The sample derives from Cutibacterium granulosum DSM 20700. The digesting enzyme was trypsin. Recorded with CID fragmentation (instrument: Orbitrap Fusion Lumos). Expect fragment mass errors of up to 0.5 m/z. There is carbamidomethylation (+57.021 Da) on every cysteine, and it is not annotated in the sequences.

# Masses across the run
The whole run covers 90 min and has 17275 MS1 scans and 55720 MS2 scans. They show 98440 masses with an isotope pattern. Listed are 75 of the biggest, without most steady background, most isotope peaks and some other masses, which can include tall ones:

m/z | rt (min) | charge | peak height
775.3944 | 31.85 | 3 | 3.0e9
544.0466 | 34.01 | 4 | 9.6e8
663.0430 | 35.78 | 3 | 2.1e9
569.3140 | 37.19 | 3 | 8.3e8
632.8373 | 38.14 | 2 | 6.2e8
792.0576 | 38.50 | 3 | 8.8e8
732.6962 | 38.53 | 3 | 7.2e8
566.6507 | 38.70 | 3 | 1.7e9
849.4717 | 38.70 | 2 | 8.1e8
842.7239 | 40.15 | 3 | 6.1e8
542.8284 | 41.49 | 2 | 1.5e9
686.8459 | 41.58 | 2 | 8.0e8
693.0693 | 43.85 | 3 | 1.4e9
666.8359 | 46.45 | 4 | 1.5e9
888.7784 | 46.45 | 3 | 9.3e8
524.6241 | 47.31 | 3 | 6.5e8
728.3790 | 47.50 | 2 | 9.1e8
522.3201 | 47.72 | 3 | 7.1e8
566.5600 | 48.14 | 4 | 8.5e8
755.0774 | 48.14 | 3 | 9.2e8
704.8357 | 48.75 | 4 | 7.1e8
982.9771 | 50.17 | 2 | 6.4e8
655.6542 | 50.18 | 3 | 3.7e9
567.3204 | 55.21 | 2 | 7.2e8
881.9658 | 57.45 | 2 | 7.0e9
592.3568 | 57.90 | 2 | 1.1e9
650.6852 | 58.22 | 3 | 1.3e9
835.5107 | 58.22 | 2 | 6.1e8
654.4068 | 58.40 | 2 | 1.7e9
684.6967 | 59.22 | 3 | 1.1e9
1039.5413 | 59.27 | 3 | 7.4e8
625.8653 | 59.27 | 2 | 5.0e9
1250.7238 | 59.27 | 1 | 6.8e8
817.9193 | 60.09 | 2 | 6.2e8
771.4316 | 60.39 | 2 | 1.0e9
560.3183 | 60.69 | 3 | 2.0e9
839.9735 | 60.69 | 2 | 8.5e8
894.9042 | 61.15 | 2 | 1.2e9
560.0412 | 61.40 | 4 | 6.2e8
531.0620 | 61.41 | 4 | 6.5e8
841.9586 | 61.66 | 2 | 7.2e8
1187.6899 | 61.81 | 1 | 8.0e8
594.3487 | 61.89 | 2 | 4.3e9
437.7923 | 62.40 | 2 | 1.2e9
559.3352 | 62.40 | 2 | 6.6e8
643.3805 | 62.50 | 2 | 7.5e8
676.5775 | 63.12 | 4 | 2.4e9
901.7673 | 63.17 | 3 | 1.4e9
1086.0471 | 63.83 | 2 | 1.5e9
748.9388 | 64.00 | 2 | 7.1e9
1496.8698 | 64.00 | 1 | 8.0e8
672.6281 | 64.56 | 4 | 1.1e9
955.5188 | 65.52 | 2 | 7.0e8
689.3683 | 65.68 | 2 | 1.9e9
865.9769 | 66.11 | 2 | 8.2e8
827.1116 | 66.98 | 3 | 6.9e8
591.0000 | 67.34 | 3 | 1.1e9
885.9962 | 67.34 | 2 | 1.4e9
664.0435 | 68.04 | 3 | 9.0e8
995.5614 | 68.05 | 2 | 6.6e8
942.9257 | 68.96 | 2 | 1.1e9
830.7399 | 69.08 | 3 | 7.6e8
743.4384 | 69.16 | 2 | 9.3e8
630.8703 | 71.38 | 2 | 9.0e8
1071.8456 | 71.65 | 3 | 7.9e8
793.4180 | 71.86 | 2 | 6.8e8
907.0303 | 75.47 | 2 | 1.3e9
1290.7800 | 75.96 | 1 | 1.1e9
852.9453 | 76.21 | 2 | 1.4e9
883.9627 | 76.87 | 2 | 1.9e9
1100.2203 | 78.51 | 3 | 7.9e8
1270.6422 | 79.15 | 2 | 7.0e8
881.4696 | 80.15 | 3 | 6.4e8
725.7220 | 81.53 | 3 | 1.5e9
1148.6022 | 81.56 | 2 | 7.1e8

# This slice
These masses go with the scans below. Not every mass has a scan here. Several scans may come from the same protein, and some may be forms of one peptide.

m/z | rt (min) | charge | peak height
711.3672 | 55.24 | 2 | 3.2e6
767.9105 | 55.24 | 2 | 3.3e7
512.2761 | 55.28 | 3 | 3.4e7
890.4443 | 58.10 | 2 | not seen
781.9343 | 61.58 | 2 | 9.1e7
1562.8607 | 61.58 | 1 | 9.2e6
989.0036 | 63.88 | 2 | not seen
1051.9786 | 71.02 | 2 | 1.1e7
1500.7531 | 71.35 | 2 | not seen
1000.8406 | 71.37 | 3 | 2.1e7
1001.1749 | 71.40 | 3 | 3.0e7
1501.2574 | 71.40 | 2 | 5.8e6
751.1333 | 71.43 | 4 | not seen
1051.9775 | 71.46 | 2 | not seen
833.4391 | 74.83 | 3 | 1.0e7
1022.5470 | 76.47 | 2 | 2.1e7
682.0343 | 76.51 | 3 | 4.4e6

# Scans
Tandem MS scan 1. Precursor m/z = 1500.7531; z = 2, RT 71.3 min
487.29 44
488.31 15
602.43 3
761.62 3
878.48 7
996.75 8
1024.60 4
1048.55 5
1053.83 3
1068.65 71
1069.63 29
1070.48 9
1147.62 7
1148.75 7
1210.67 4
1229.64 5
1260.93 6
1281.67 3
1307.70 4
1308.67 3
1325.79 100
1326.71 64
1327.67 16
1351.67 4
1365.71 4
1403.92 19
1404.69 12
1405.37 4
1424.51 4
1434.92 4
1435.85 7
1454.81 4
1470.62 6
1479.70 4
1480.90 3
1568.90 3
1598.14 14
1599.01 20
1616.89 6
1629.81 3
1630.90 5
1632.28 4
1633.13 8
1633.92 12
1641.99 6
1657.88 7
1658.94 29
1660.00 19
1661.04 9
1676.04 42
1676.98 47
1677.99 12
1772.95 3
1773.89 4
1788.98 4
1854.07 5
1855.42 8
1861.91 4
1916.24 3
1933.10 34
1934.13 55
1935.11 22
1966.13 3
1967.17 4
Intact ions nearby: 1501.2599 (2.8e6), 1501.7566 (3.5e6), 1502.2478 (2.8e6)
Match: SGRPAALTAQDAADQLGTEVAVYLDGGPTR (prob. 0.90)
Source protein: L-threonylcarbamoyladenylate synthase (H641_01993, U1F223)
Annotation: 1325.79: b14; 1068.65: b11; 1326.71: b14 isotope; 1676.98: y16 isotope; 487.29: y5; 1676.04: y16; 1933.10: y19; 1069.63: b11 isotope; 1658.94: y16-NH3; 1660.00: y16-NH3 isotope; 488.31: y5 isotope; 1147.62: y11; 1657.88: y16-H2O; 1435.85: b15-H2O; 878.48: y8; 1854.07: b19; 1048.55: y10; 1210.67: b13; 1307.70: b14-H2O; 1861.91: y18; 1434.92: y14; 1024.60: y20++; 1772.95: y17-H2O; 602.43: y6

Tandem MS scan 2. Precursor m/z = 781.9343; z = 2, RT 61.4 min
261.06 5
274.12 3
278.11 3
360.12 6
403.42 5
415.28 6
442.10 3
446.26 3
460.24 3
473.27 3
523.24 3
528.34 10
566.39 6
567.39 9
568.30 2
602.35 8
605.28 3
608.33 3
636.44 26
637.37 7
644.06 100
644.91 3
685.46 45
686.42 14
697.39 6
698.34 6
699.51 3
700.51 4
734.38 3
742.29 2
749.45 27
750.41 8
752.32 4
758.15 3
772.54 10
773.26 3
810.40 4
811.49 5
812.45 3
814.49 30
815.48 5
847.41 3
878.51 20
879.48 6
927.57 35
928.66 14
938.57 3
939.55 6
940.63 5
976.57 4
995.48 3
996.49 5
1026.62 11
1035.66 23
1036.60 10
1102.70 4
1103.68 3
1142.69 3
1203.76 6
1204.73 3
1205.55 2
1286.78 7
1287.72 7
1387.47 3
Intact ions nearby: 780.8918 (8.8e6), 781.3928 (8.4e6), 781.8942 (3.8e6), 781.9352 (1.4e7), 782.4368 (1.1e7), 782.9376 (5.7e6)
Match: YLPYVIEPAAGLTR (prob. 0.99)
Source protein: Glycine--tRNA ligase (glyQS, U1GP05)
Annotation: 644.06: y12++; 685.46: y7; 927.57: y9; 814.49: y8; 749.45: b6; 636.44: b5; 878.51: b7; 928.66: y9 isotope; 686.42: y7 isotope; 1026.62: y10; 750.41: b6 isotope; 1286.78: y12; 637.37: b5 isotope; 1287.72: b12; 879.48: b7 isotope; 815.48: y8 isotope; 700.51: y13++; 608.33: a5; 446.26: y4

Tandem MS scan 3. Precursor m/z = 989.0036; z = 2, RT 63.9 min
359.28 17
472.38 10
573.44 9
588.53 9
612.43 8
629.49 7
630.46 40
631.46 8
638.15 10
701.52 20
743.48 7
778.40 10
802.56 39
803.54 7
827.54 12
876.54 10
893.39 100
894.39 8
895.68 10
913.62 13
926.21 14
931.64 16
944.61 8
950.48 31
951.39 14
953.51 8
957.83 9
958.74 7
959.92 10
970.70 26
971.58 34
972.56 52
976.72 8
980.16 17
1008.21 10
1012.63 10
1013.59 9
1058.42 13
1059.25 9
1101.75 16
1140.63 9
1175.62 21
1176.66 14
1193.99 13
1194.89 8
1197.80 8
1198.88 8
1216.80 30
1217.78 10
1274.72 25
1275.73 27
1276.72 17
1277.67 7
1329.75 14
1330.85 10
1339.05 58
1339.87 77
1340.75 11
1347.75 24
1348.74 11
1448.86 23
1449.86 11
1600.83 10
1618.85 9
Match: AQESLTMDLGETAGTIAIR (prob. 0.99)
Source protein: L-threonylcarbamoyladenylate synthase (H641_01993, U1F223)
Annotation: 972.56: b9-NH3; 630.46: y6 or b6; 802.56: y8; 971.58: b9-H2O or y10-NH3; 1216.80: y12; 1347.75: y13 or b13; 1448.86: y14; 1175.62: b11; 701.52: y7; 980.16: parent-H2O++; 359.28: y3; 1276.72: b12; 1101.75: y11; 931.64: y9; 1329.75: b13-H2O or y13-H2O; 1176.66: b11 isotope; 913.62: y9-H2O; 1449.86: y14 isotope; 472.38: y4; 876.54: b8; 1217.78: y12 isotope; 1600.83: b16-H2O; 1618.85: b16; 573.44: y5; 944.61: y18-H2O++; 953.51: y18++; 612.43: b6-H2O; 1277.67: b12 isotope; 803.54: y8 isotope; 743.48: b7-H2O

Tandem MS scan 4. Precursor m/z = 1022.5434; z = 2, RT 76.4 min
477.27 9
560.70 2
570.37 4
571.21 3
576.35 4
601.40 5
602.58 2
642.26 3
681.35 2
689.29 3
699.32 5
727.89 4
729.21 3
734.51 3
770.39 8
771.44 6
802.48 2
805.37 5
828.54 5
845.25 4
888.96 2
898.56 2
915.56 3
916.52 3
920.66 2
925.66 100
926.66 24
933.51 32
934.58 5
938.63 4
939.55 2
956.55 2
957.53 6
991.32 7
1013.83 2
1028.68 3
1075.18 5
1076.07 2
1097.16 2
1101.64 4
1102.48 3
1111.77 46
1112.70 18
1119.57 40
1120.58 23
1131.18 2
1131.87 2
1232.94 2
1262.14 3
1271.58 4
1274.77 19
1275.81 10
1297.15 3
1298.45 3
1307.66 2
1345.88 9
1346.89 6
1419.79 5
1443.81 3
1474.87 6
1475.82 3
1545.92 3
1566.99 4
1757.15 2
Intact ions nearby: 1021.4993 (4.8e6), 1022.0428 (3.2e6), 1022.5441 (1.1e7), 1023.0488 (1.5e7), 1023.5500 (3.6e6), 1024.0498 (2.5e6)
Match: AAQDLAEAYWPGGLTLVLR (prob. 0.90)
Source protein: L-threonylcarbamoyladenylate synthase (H641_01993, U1F223)
Annotation: 925.66: y9; 1111.77: y10; 1119.57: b10; 933.51: b9; 926.66: y9 isotope; 1120.58: b10 isotope; 1274.77: y11; 1112.70: y10 isotope; 1275.81: y11 isotope; 1345.88: y12; 770.39: b8; 1474.87: y13; 1346.89: y12 isotope; 934.58: b9 isotope; 601.40: y5; 828.54: y8; 699.32: b7; 1101.64: b10-H2O; 570.37: b6; 915.56: b9-H2O; 1545.92: y14; 1475.82: y13 isotope; 1443.81: b14; 602.58: y5 isotope; 681.35: b7-H2O

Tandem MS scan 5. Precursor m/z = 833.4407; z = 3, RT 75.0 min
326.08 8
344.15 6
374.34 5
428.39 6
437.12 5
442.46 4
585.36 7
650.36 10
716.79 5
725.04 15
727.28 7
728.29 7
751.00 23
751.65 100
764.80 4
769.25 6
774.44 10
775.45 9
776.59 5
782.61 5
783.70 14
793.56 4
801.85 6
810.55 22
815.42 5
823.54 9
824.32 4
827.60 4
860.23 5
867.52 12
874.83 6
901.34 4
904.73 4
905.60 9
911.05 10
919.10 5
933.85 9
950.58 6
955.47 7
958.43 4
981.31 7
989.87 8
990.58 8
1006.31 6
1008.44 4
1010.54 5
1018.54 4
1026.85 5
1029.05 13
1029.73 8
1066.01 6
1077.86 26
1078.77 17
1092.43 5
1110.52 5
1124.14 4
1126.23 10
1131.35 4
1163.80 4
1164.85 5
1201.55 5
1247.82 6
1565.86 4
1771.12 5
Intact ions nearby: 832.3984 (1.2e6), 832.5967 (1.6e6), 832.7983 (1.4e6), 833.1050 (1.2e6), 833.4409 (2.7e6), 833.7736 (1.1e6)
Match: DMPPPVLISDPAVLAALCEHVPR at M+1 (prob. 0.75) / none of these (prob. 0.25)
Source protein: L-threonylcarbamoyladenylate synthase (H641_01993, U1F223), if the peptide is right
Annotation: 1077.86: y20++; 1029.05: y19++; 1126.23: y21++; 774.44: y14++; 326.08: b3-H2O; 950.58: b9; 344.15: b3

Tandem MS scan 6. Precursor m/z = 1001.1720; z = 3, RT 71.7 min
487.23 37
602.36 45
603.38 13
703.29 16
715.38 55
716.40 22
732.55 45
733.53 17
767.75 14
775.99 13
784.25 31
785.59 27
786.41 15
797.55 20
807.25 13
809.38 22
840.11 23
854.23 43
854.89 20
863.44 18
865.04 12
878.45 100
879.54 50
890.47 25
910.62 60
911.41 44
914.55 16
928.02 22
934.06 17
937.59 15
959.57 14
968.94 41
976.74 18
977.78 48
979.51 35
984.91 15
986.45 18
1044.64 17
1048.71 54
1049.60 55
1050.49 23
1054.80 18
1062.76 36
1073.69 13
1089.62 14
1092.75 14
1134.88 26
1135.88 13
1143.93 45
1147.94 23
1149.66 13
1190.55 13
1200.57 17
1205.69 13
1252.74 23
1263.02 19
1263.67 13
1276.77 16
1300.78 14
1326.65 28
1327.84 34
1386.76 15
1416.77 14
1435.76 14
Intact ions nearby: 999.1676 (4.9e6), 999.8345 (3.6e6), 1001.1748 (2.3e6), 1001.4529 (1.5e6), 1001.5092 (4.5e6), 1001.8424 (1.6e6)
Match: SGRPAALTAQ[Deamidated]DAADQLGTEVAVYLDGGPTR (prob. 0.50) / SGRPAALTAQDAADQ[Deamidated]LGTEVAVYLDGGPTR (prob. 0.20) / none of these (prob. 0.30)
Same sequence; the site is what is uncertain.
Source protein: L-threonylcarbamoyladenylate synthase (H641_01993, U1F223), if the peptide is right
Annotation for the leading candidate: 878.45: y8; 715.38: y7; 1048.71: y10; 879.54: y8 isotope; 977.78: b20++; 1143.93: b23++; 602.36: y6; 487.23: y5; 1062.76: b22++; 784.25: b16++; 1326.65: b14; 928.02: b19++; 716.40: y7 isotope; 863.44: b18++; 1200.57: b24++; 1276.77: y12; 1416.77: y14-H2O; 603.38: y6 isotope

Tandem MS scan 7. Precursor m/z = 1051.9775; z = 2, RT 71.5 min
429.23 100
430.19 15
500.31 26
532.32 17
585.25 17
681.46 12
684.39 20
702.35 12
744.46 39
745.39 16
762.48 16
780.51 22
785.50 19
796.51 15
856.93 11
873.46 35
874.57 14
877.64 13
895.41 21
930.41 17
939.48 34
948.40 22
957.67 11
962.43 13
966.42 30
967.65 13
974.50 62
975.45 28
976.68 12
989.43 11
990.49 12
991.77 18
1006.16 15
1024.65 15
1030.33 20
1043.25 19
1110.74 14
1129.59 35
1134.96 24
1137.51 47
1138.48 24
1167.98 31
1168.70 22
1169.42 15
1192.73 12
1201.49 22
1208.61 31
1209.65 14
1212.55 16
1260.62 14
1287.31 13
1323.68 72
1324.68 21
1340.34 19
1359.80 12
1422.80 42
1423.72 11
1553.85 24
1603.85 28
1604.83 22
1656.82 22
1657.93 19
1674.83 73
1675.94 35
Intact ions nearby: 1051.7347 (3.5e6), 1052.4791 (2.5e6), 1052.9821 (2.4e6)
Match: SLMAFMVDAYTEDEAPNAK (prob. 0.99)
Source protein: Glycine--tRNA ligase (glyQS, U1GP05)
Annotation: 429.23: y4; 1674.83: b15; 1323.68: y12; 974.50: y9; 1137.51: y10; 1422.80: y13; 744.46: y7; 1129.59: b10; 1675.94: b15 isotope; 873.46: y8; 1208.61: y11; 966.42: b9; 1603.85: b14; 975.45: y9 isotope; 500.31: y5; 1138.48: y10 isotope; 1553.85: y14; 1604.83: b14 isotope; 948.40: b9-H2O; 1656.82: b15-H2O; 780.51: b7; 1324.68: y12 isotope; 895.41: b8; 1657.93: b15-H2O isotope; 1043.25: parent-H2O++; 532.32: b5-H2O; 1212.55: b11-H2O; 745.39: y7 isotope; 762.48: b7-H2O; 430.19: y4 isotope; 874.57: y8 isotope; 1209.65: y11 isotope; 877.64: b8-H2O or y16-H2O++; 1359.80: b12; 681.46: b6; 1423.72: y13 isotope

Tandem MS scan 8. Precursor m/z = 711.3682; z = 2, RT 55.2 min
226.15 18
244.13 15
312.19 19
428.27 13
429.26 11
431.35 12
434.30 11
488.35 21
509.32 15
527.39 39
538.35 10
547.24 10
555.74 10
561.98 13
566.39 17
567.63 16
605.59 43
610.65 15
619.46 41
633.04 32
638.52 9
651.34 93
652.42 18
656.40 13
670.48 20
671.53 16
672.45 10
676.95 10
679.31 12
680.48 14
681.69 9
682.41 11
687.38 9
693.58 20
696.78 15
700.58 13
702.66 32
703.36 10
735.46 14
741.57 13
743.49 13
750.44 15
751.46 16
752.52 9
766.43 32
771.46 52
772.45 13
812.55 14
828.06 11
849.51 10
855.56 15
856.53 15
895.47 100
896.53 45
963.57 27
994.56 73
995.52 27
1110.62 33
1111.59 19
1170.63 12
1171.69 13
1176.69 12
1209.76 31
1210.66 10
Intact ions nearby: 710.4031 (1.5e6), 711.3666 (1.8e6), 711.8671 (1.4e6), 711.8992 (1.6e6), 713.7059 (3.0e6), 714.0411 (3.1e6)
Match: ALDKVEDYLAER (prob. 0.99)
Source protein: Glycine--tRNA ligase (glyQS, U1GP05)
Annotation: 895.47: y7; 651.34: y5; 994.56: y8; 771.46: b7; 896.53: y7 isotope; 619.46: y10++; 527.39: b5; 702.66: parent-H2O++; 766.43: y6; 995.52: y8 isotope; 488.35: y4; 652.42: y5 isotope; 509.32: b5-H2O; 656.40: b6; 561.98: y9++; 772.45: b7 isotope; 428.27: b4; 743.49: a7

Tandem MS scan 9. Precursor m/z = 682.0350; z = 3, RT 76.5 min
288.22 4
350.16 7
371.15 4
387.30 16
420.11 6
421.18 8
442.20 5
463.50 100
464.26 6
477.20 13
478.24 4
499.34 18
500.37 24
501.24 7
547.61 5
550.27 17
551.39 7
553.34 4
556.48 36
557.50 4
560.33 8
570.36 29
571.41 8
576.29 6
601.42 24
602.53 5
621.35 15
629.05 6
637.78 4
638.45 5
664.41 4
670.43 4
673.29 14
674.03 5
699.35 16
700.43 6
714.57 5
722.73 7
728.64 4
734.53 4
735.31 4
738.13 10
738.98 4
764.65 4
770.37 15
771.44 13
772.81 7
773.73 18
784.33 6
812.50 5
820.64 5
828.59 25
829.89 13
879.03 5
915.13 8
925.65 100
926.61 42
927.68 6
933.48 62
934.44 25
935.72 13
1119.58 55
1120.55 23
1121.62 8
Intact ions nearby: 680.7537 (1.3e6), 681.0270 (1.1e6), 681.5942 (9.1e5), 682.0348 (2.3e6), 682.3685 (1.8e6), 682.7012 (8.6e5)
Same neutral mass as scan 4, at another charge and at about the same time. Recurring here: scan 4's b6, b7, b8, b9, b10, y5, y8 and y9.
Match: AAQDLAEAYWPGGLTLVLR (prob. 0.99)
Source protein: L-threonylcarbamoyladenylate synthase (H641_01993, U1F223)
Annotation: 463.50: y9++; 925.65: y9; 933.48: b9; 1119.58: b10; 926.61: y9 isotope; 556.48: y10++; 570.36: b6; 828.59: y8; 934.44: b9 isotope; 500.37: y4; 601.42: y5; 1120.55: b10 isotope; 499.34: b5; 773.73: y14++; 387.30: y3; 699.35: b7; 770.37: b8; 673.29: y12++; 935.72: b18++; 829.89: y15++ or b16++; 738.13: y13++; 571.41: b6 isotope; 560.33: b10++; 501.24: y4 isotope; 700.43: b7 isotope; 602.53: y5 isotope; 714.57: y6; 553.34: b6-NH3; 288.22: y2

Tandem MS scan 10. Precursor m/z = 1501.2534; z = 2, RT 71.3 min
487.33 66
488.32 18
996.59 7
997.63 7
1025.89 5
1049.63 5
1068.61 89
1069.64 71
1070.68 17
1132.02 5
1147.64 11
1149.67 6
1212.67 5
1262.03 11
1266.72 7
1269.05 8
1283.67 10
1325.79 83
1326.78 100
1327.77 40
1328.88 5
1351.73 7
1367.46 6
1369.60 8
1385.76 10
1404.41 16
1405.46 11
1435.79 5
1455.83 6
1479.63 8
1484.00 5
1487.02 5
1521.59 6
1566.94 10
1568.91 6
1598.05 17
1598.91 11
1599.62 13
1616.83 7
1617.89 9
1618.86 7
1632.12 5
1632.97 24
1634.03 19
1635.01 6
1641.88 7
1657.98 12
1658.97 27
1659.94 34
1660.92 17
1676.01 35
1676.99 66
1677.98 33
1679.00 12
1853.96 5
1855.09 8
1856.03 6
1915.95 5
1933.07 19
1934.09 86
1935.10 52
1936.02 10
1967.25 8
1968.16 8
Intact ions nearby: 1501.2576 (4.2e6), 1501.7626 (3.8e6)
Match: unassigned

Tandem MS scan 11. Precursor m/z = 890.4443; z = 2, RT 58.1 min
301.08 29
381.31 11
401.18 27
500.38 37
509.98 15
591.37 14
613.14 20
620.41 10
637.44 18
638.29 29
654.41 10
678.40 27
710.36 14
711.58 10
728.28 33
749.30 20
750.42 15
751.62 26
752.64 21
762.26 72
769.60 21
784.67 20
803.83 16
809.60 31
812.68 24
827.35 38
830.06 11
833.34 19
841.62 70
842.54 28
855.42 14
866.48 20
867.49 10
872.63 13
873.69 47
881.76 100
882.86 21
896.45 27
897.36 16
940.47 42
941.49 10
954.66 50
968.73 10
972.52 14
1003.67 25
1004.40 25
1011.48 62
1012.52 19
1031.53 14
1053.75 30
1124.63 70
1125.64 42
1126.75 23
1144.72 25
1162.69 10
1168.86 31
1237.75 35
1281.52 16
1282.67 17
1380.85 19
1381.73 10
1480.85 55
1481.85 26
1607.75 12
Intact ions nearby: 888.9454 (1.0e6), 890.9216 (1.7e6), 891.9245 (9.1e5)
Match: VGTPSTIIDFASTEEGR (prob. 0.99)
Source protein: L-threonylcarbamoyladenylate synthase (H641_01993, U1F223)
Annotation: 881.76: parent-H2O++; 762.26: y14++; 1124.63: y10; 1011.48: y9; 1125.64: y10 isotope; 1237.75: y11; 896.45: y8; 678.40: y6; 1003.67: a10; 812.68: y15++; 769.60: b8; 749.30: y7; 866.48: b9-H2O; 1012.52: y9 isotope; 897.36: y8 isotope; 1031.53: b10; 591.37: y5; 867.49: b9-H2O isotope

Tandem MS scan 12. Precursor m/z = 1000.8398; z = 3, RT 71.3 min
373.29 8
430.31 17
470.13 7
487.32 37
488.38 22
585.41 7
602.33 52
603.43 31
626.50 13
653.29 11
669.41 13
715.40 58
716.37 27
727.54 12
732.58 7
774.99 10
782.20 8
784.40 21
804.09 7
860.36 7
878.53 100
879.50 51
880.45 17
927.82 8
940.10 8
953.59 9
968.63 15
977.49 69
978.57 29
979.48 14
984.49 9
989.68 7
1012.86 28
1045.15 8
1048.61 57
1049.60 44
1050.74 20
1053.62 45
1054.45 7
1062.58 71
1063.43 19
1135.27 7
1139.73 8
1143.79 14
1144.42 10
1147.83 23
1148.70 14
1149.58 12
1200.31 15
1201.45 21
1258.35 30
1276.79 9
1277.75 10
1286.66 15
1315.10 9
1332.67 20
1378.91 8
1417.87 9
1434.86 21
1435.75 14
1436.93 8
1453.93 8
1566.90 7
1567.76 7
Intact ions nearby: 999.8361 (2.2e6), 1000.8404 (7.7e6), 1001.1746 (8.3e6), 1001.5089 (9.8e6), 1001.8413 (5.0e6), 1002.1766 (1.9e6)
The same neutral mass as scan 1, in a different charge state and at about the same time. Recurring here: that scan's y5, y6, y8, y10 and y14.
Match: SGRPAALTAQDAADQLGTEVAVYLDGGPTR (prob. 0.99)
Source protein: L-threonylcarbamoyladenylate synthase (H641_01993, U1F223)
Annotation: 878.53: y8; 977.49: y9; 715.40: y7; 1048.61: y10; 602.33: y6; 879.50: y8 isotope; 1049.60: y10 isotope; 487.32: y5; 978.57: y9 isotope; 1012.86: b21++; 716.37: y7 isotope; 1434.86: y14; 430.31: y4; 1200.31: b24++; 1435.75: y14 isotope; 1143.79: b23++; 727.54: b15++; 653.29: b7; 1315.10: b27++; 953.59: b10; 1276.79: y12; 927.82: b19++; 1453.93: b15; 1139.73: b12; 373.29: y3; 585.41: y6-NH3; 1567.76: b16 isotope; 860.36: y8-H2O; 1566.90: b16

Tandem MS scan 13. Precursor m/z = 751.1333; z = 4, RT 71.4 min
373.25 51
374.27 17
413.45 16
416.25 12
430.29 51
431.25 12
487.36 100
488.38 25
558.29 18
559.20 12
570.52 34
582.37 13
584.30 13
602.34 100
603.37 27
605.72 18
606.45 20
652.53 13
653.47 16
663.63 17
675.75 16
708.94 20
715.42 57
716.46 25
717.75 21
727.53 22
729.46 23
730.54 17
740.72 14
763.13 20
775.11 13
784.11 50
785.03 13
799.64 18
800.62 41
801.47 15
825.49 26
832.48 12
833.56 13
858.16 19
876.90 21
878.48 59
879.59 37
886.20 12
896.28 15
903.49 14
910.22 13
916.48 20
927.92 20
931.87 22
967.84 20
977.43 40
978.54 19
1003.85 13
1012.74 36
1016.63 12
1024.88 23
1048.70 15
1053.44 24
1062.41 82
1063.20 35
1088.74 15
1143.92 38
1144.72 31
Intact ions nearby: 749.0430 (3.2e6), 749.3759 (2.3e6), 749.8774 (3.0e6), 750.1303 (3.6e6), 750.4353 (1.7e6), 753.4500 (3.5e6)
Match: SGRPAALTAQDAADQLGTEVAVYLDGGPTR at M+1 (prob. 0.90) / SGRPAALTAQDAADQ[Deamidated]LGTEVAVYLDGGPTR (prob. 0.05)
Either deamidation, or the instrument picked a heavier isotope.
Source protein: L-threonylcarbamoyladenylate synthase (H641_01993, U1F223)
Annotation for the leading candidate: 487.36: y5; 602.34: y6; 1062.41: b22++; 878.48: y8; 715.42: y7; 430.29: y4; 373.25: y3; 784.11: b16++; 977.43: y9 or b20++; 1143.92: b23++; 879.59: y8 isotope; 1012.74: b21++; 570.52: b12++; 603.37: y6 isotope; 825.49: b9; 488.38: y5 isotope; 716.46: y7 isotope; 1024.88: y20++; 727.53: b15++; 374.27: y3 isotope; 663.63: b14++; 413.45: b9++; 653.47: b7; 896.28: y17++; 1048.70: y10; 1088.74: y21++; 584.30: y6-H2O; 431.25: y4 isotope

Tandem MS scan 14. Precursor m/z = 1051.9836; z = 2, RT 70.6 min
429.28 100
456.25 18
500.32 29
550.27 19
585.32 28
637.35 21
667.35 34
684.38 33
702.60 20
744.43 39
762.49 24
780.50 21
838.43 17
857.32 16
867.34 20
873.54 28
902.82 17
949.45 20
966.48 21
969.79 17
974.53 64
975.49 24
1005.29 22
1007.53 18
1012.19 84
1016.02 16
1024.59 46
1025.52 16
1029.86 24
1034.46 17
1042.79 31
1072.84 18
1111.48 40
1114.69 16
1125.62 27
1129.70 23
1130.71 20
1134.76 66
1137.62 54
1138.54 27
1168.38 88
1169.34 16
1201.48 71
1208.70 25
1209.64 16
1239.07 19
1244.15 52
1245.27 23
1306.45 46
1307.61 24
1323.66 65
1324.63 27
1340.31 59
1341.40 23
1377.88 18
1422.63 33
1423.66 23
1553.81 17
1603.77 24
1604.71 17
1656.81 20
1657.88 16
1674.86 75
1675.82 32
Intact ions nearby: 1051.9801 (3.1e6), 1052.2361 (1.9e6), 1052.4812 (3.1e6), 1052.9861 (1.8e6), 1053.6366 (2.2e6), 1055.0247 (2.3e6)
The same precursor as scan 7. Shared peaks include scan 7's y7, y8, y9, y10, y11, y12, y13 and y14.
Match: SLMAFMVDAYTEDEAPNAK (prob. 0.90)
Source protein: Glycine--tRNA ligase (glyQS, U1GP05)
Annotation: 429.28: y4; 1674.86: b15; 1323.66: y12; 974.53: y9; 1137.62: y10; 744.43: y7; 1422.63: y13; 1675.82: b15 isotope; 1042.79: parent-H2O++; 500.32: y5; 873.54: y8; 1138.54: y10 isotope; 1324.63: y12 isotope; 1208.70: y11; 762.49: b7-H2O; 1603.77: b14; 975.49: y9 isotope; 1129.70: b10; 1423.66: y13 isotope; 780.50: b7; 966.48: b9; 1130.71: b10 isotope; 1656.81: b15-H2O; 550.27: b5; 1604.71: b14 isotope; 1553.81: y14; 1657.88: b15-H2O isotope; 1209.64: y11 isotope

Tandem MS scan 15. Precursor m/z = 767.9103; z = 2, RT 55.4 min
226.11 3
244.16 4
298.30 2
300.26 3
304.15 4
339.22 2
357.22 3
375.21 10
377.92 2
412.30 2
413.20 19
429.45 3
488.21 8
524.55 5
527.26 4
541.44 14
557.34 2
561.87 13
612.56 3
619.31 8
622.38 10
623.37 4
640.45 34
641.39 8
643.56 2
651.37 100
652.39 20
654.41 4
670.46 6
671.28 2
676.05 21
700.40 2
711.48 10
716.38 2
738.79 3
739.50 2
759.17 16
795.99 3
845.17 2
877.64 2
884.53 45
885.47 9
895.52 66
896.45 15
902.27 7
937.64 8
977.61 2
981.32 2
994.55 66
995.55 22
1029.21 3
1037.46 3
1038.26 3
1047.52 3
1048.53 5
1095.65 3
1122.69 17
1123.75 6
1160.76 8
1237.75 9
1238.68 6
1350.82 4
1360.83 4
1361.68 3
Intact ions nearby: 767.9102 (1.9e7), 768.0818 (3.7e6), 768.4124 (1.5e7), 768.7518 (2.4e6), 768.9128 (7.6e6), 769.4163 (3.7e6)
Compared with scan 8, this peptide measures about 113.08 Da heavier. The two peak together, so the shorter may have broken off the longer in the ion source. Recurring here: scan 8's y4, y5, y7, y8 and y9++. Shifted by that mass, divided by the ion's charge: scan 8's b4 to 541.44 (b5 here), b5 to 640.45 (b6 here), b7 to 884.53 (b8 here), y10++ to 676.05 (y11++ here).
Match: IALDKVEDYLAER (prob. 0.99)
Source protein: Glycine--tRNA ligase (glyQS, U1GP05)
Annotation: 651.37: y5; 895.52: y7; 994.55: y8; 884.53: b8; 640.45: b6; 995.55: y8 isotope; 676.05: y11++; 652.39: y5 isotope; 413.20: b4; 1122.69: y9; 759.17: parent-H2O++; 896.45: y7 isotope; 541.44: b5; 561.87: y9++; 711.48: y12++; 622.38: b6-H2O; 375.21: y3; 1237.75: y10; 885.47: b8 isotope; 641.39: b6 isotope; 488.21: y4; 1160.76: b10; 1238.68: y10 isotope; 1123.75: y9 isotope; 1360.83: b12; 304.15: y2; 1350.82: y11; 1047.52: b9; 357.22: y3-H2O; 1361.68: b12 isotope; 612.56: a6; 298.30: b3; 977.61: y8-NH3

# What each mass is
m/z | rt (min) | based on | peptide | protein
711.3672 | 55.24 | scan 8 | ALDKVEDYLAER | glyQS
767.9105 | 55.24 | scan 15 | IALDKVEDYLAER | glyQS
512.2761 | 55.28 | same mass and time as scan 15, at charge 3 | IALDKVEDYLAER | glyQS
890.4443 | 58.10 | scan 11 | VGTPSTIIDFASTEEGR | L-threonylcarbamoyladenylate synthase (U1F223)
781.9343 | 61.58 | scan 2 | YLPYVIEPAAGLTR | glyQS
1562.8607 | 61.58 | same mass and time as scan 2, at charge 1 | YLPYVIEPAAGLTR | glyQS
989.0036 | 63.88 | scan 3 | AQESLTMDLGETAGTIAIR | L-threonylcarbamoyladenylate synthase (U1F223)
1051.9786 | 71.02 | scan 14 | SLMAFMVDAYTEDEAPNAK | glyQS
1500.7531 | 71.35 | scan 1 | SGRPAALTAQDAADQLGTEVAVYLDGGPTR | L-threonylcarbamoyladenylate synthase (U1F223)
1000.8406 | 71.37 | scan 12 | SGRPAALTAQDAADQLGTEVAVYLDGGPTR | L-threonylcarbamoyladenylate synthase (U1F223)
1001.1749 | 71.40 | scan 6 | SGRPAALTAQ[Deamidated]DAADQLGTEVAVYLDGGPTR (only a guess) | L-threonylcarbamoyladenylate synthase (U1F223), if the peptide is right
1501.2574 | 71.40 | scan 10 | not assigned | -
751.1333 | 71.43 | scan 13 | SGRPAALTAQDAADQLGTEVAVYLDGGPTR at M+1 | L-threonylcarbamoyladenylate synthase (U1F223)
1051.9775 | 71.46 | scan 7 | SLMAFMVDAYTEDEAPNAK | glyQS
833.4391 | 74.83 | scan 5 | DMPPPVLISDPAVLAALCEHVPR at M+1 (uncertain) | L-threonylcarbamoyladenylate synthase (U1F223), if the peptide is right
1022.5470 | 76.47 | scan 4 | AAQDLAEAYWPGGLTLVLR | L-threonylcarbamoyladenylate synthase (U1F223)
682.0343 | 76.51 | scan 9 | AAQDLAEAYWPGGLTLVLR | L-threonylcarbamoyladenylate synthase (U1F223)

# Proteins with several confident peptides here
- Scans 1, 3, 4, 9, 11, 12 and 13: 4 peptides of L-threonylcarbamoyladenylate synthase (H641_01993, U1F223). These scans cover residues 92-129 and 154-200 of its 272 residues. Scans 5 and 6 may belong here too.
- Scans 2, 7, 8, 14 and 15: 4 peptides of Glycine--tRNA ligase (glyQS, U1GP05). These scans cover residues 318-350 and 447-459 of its 463 residues.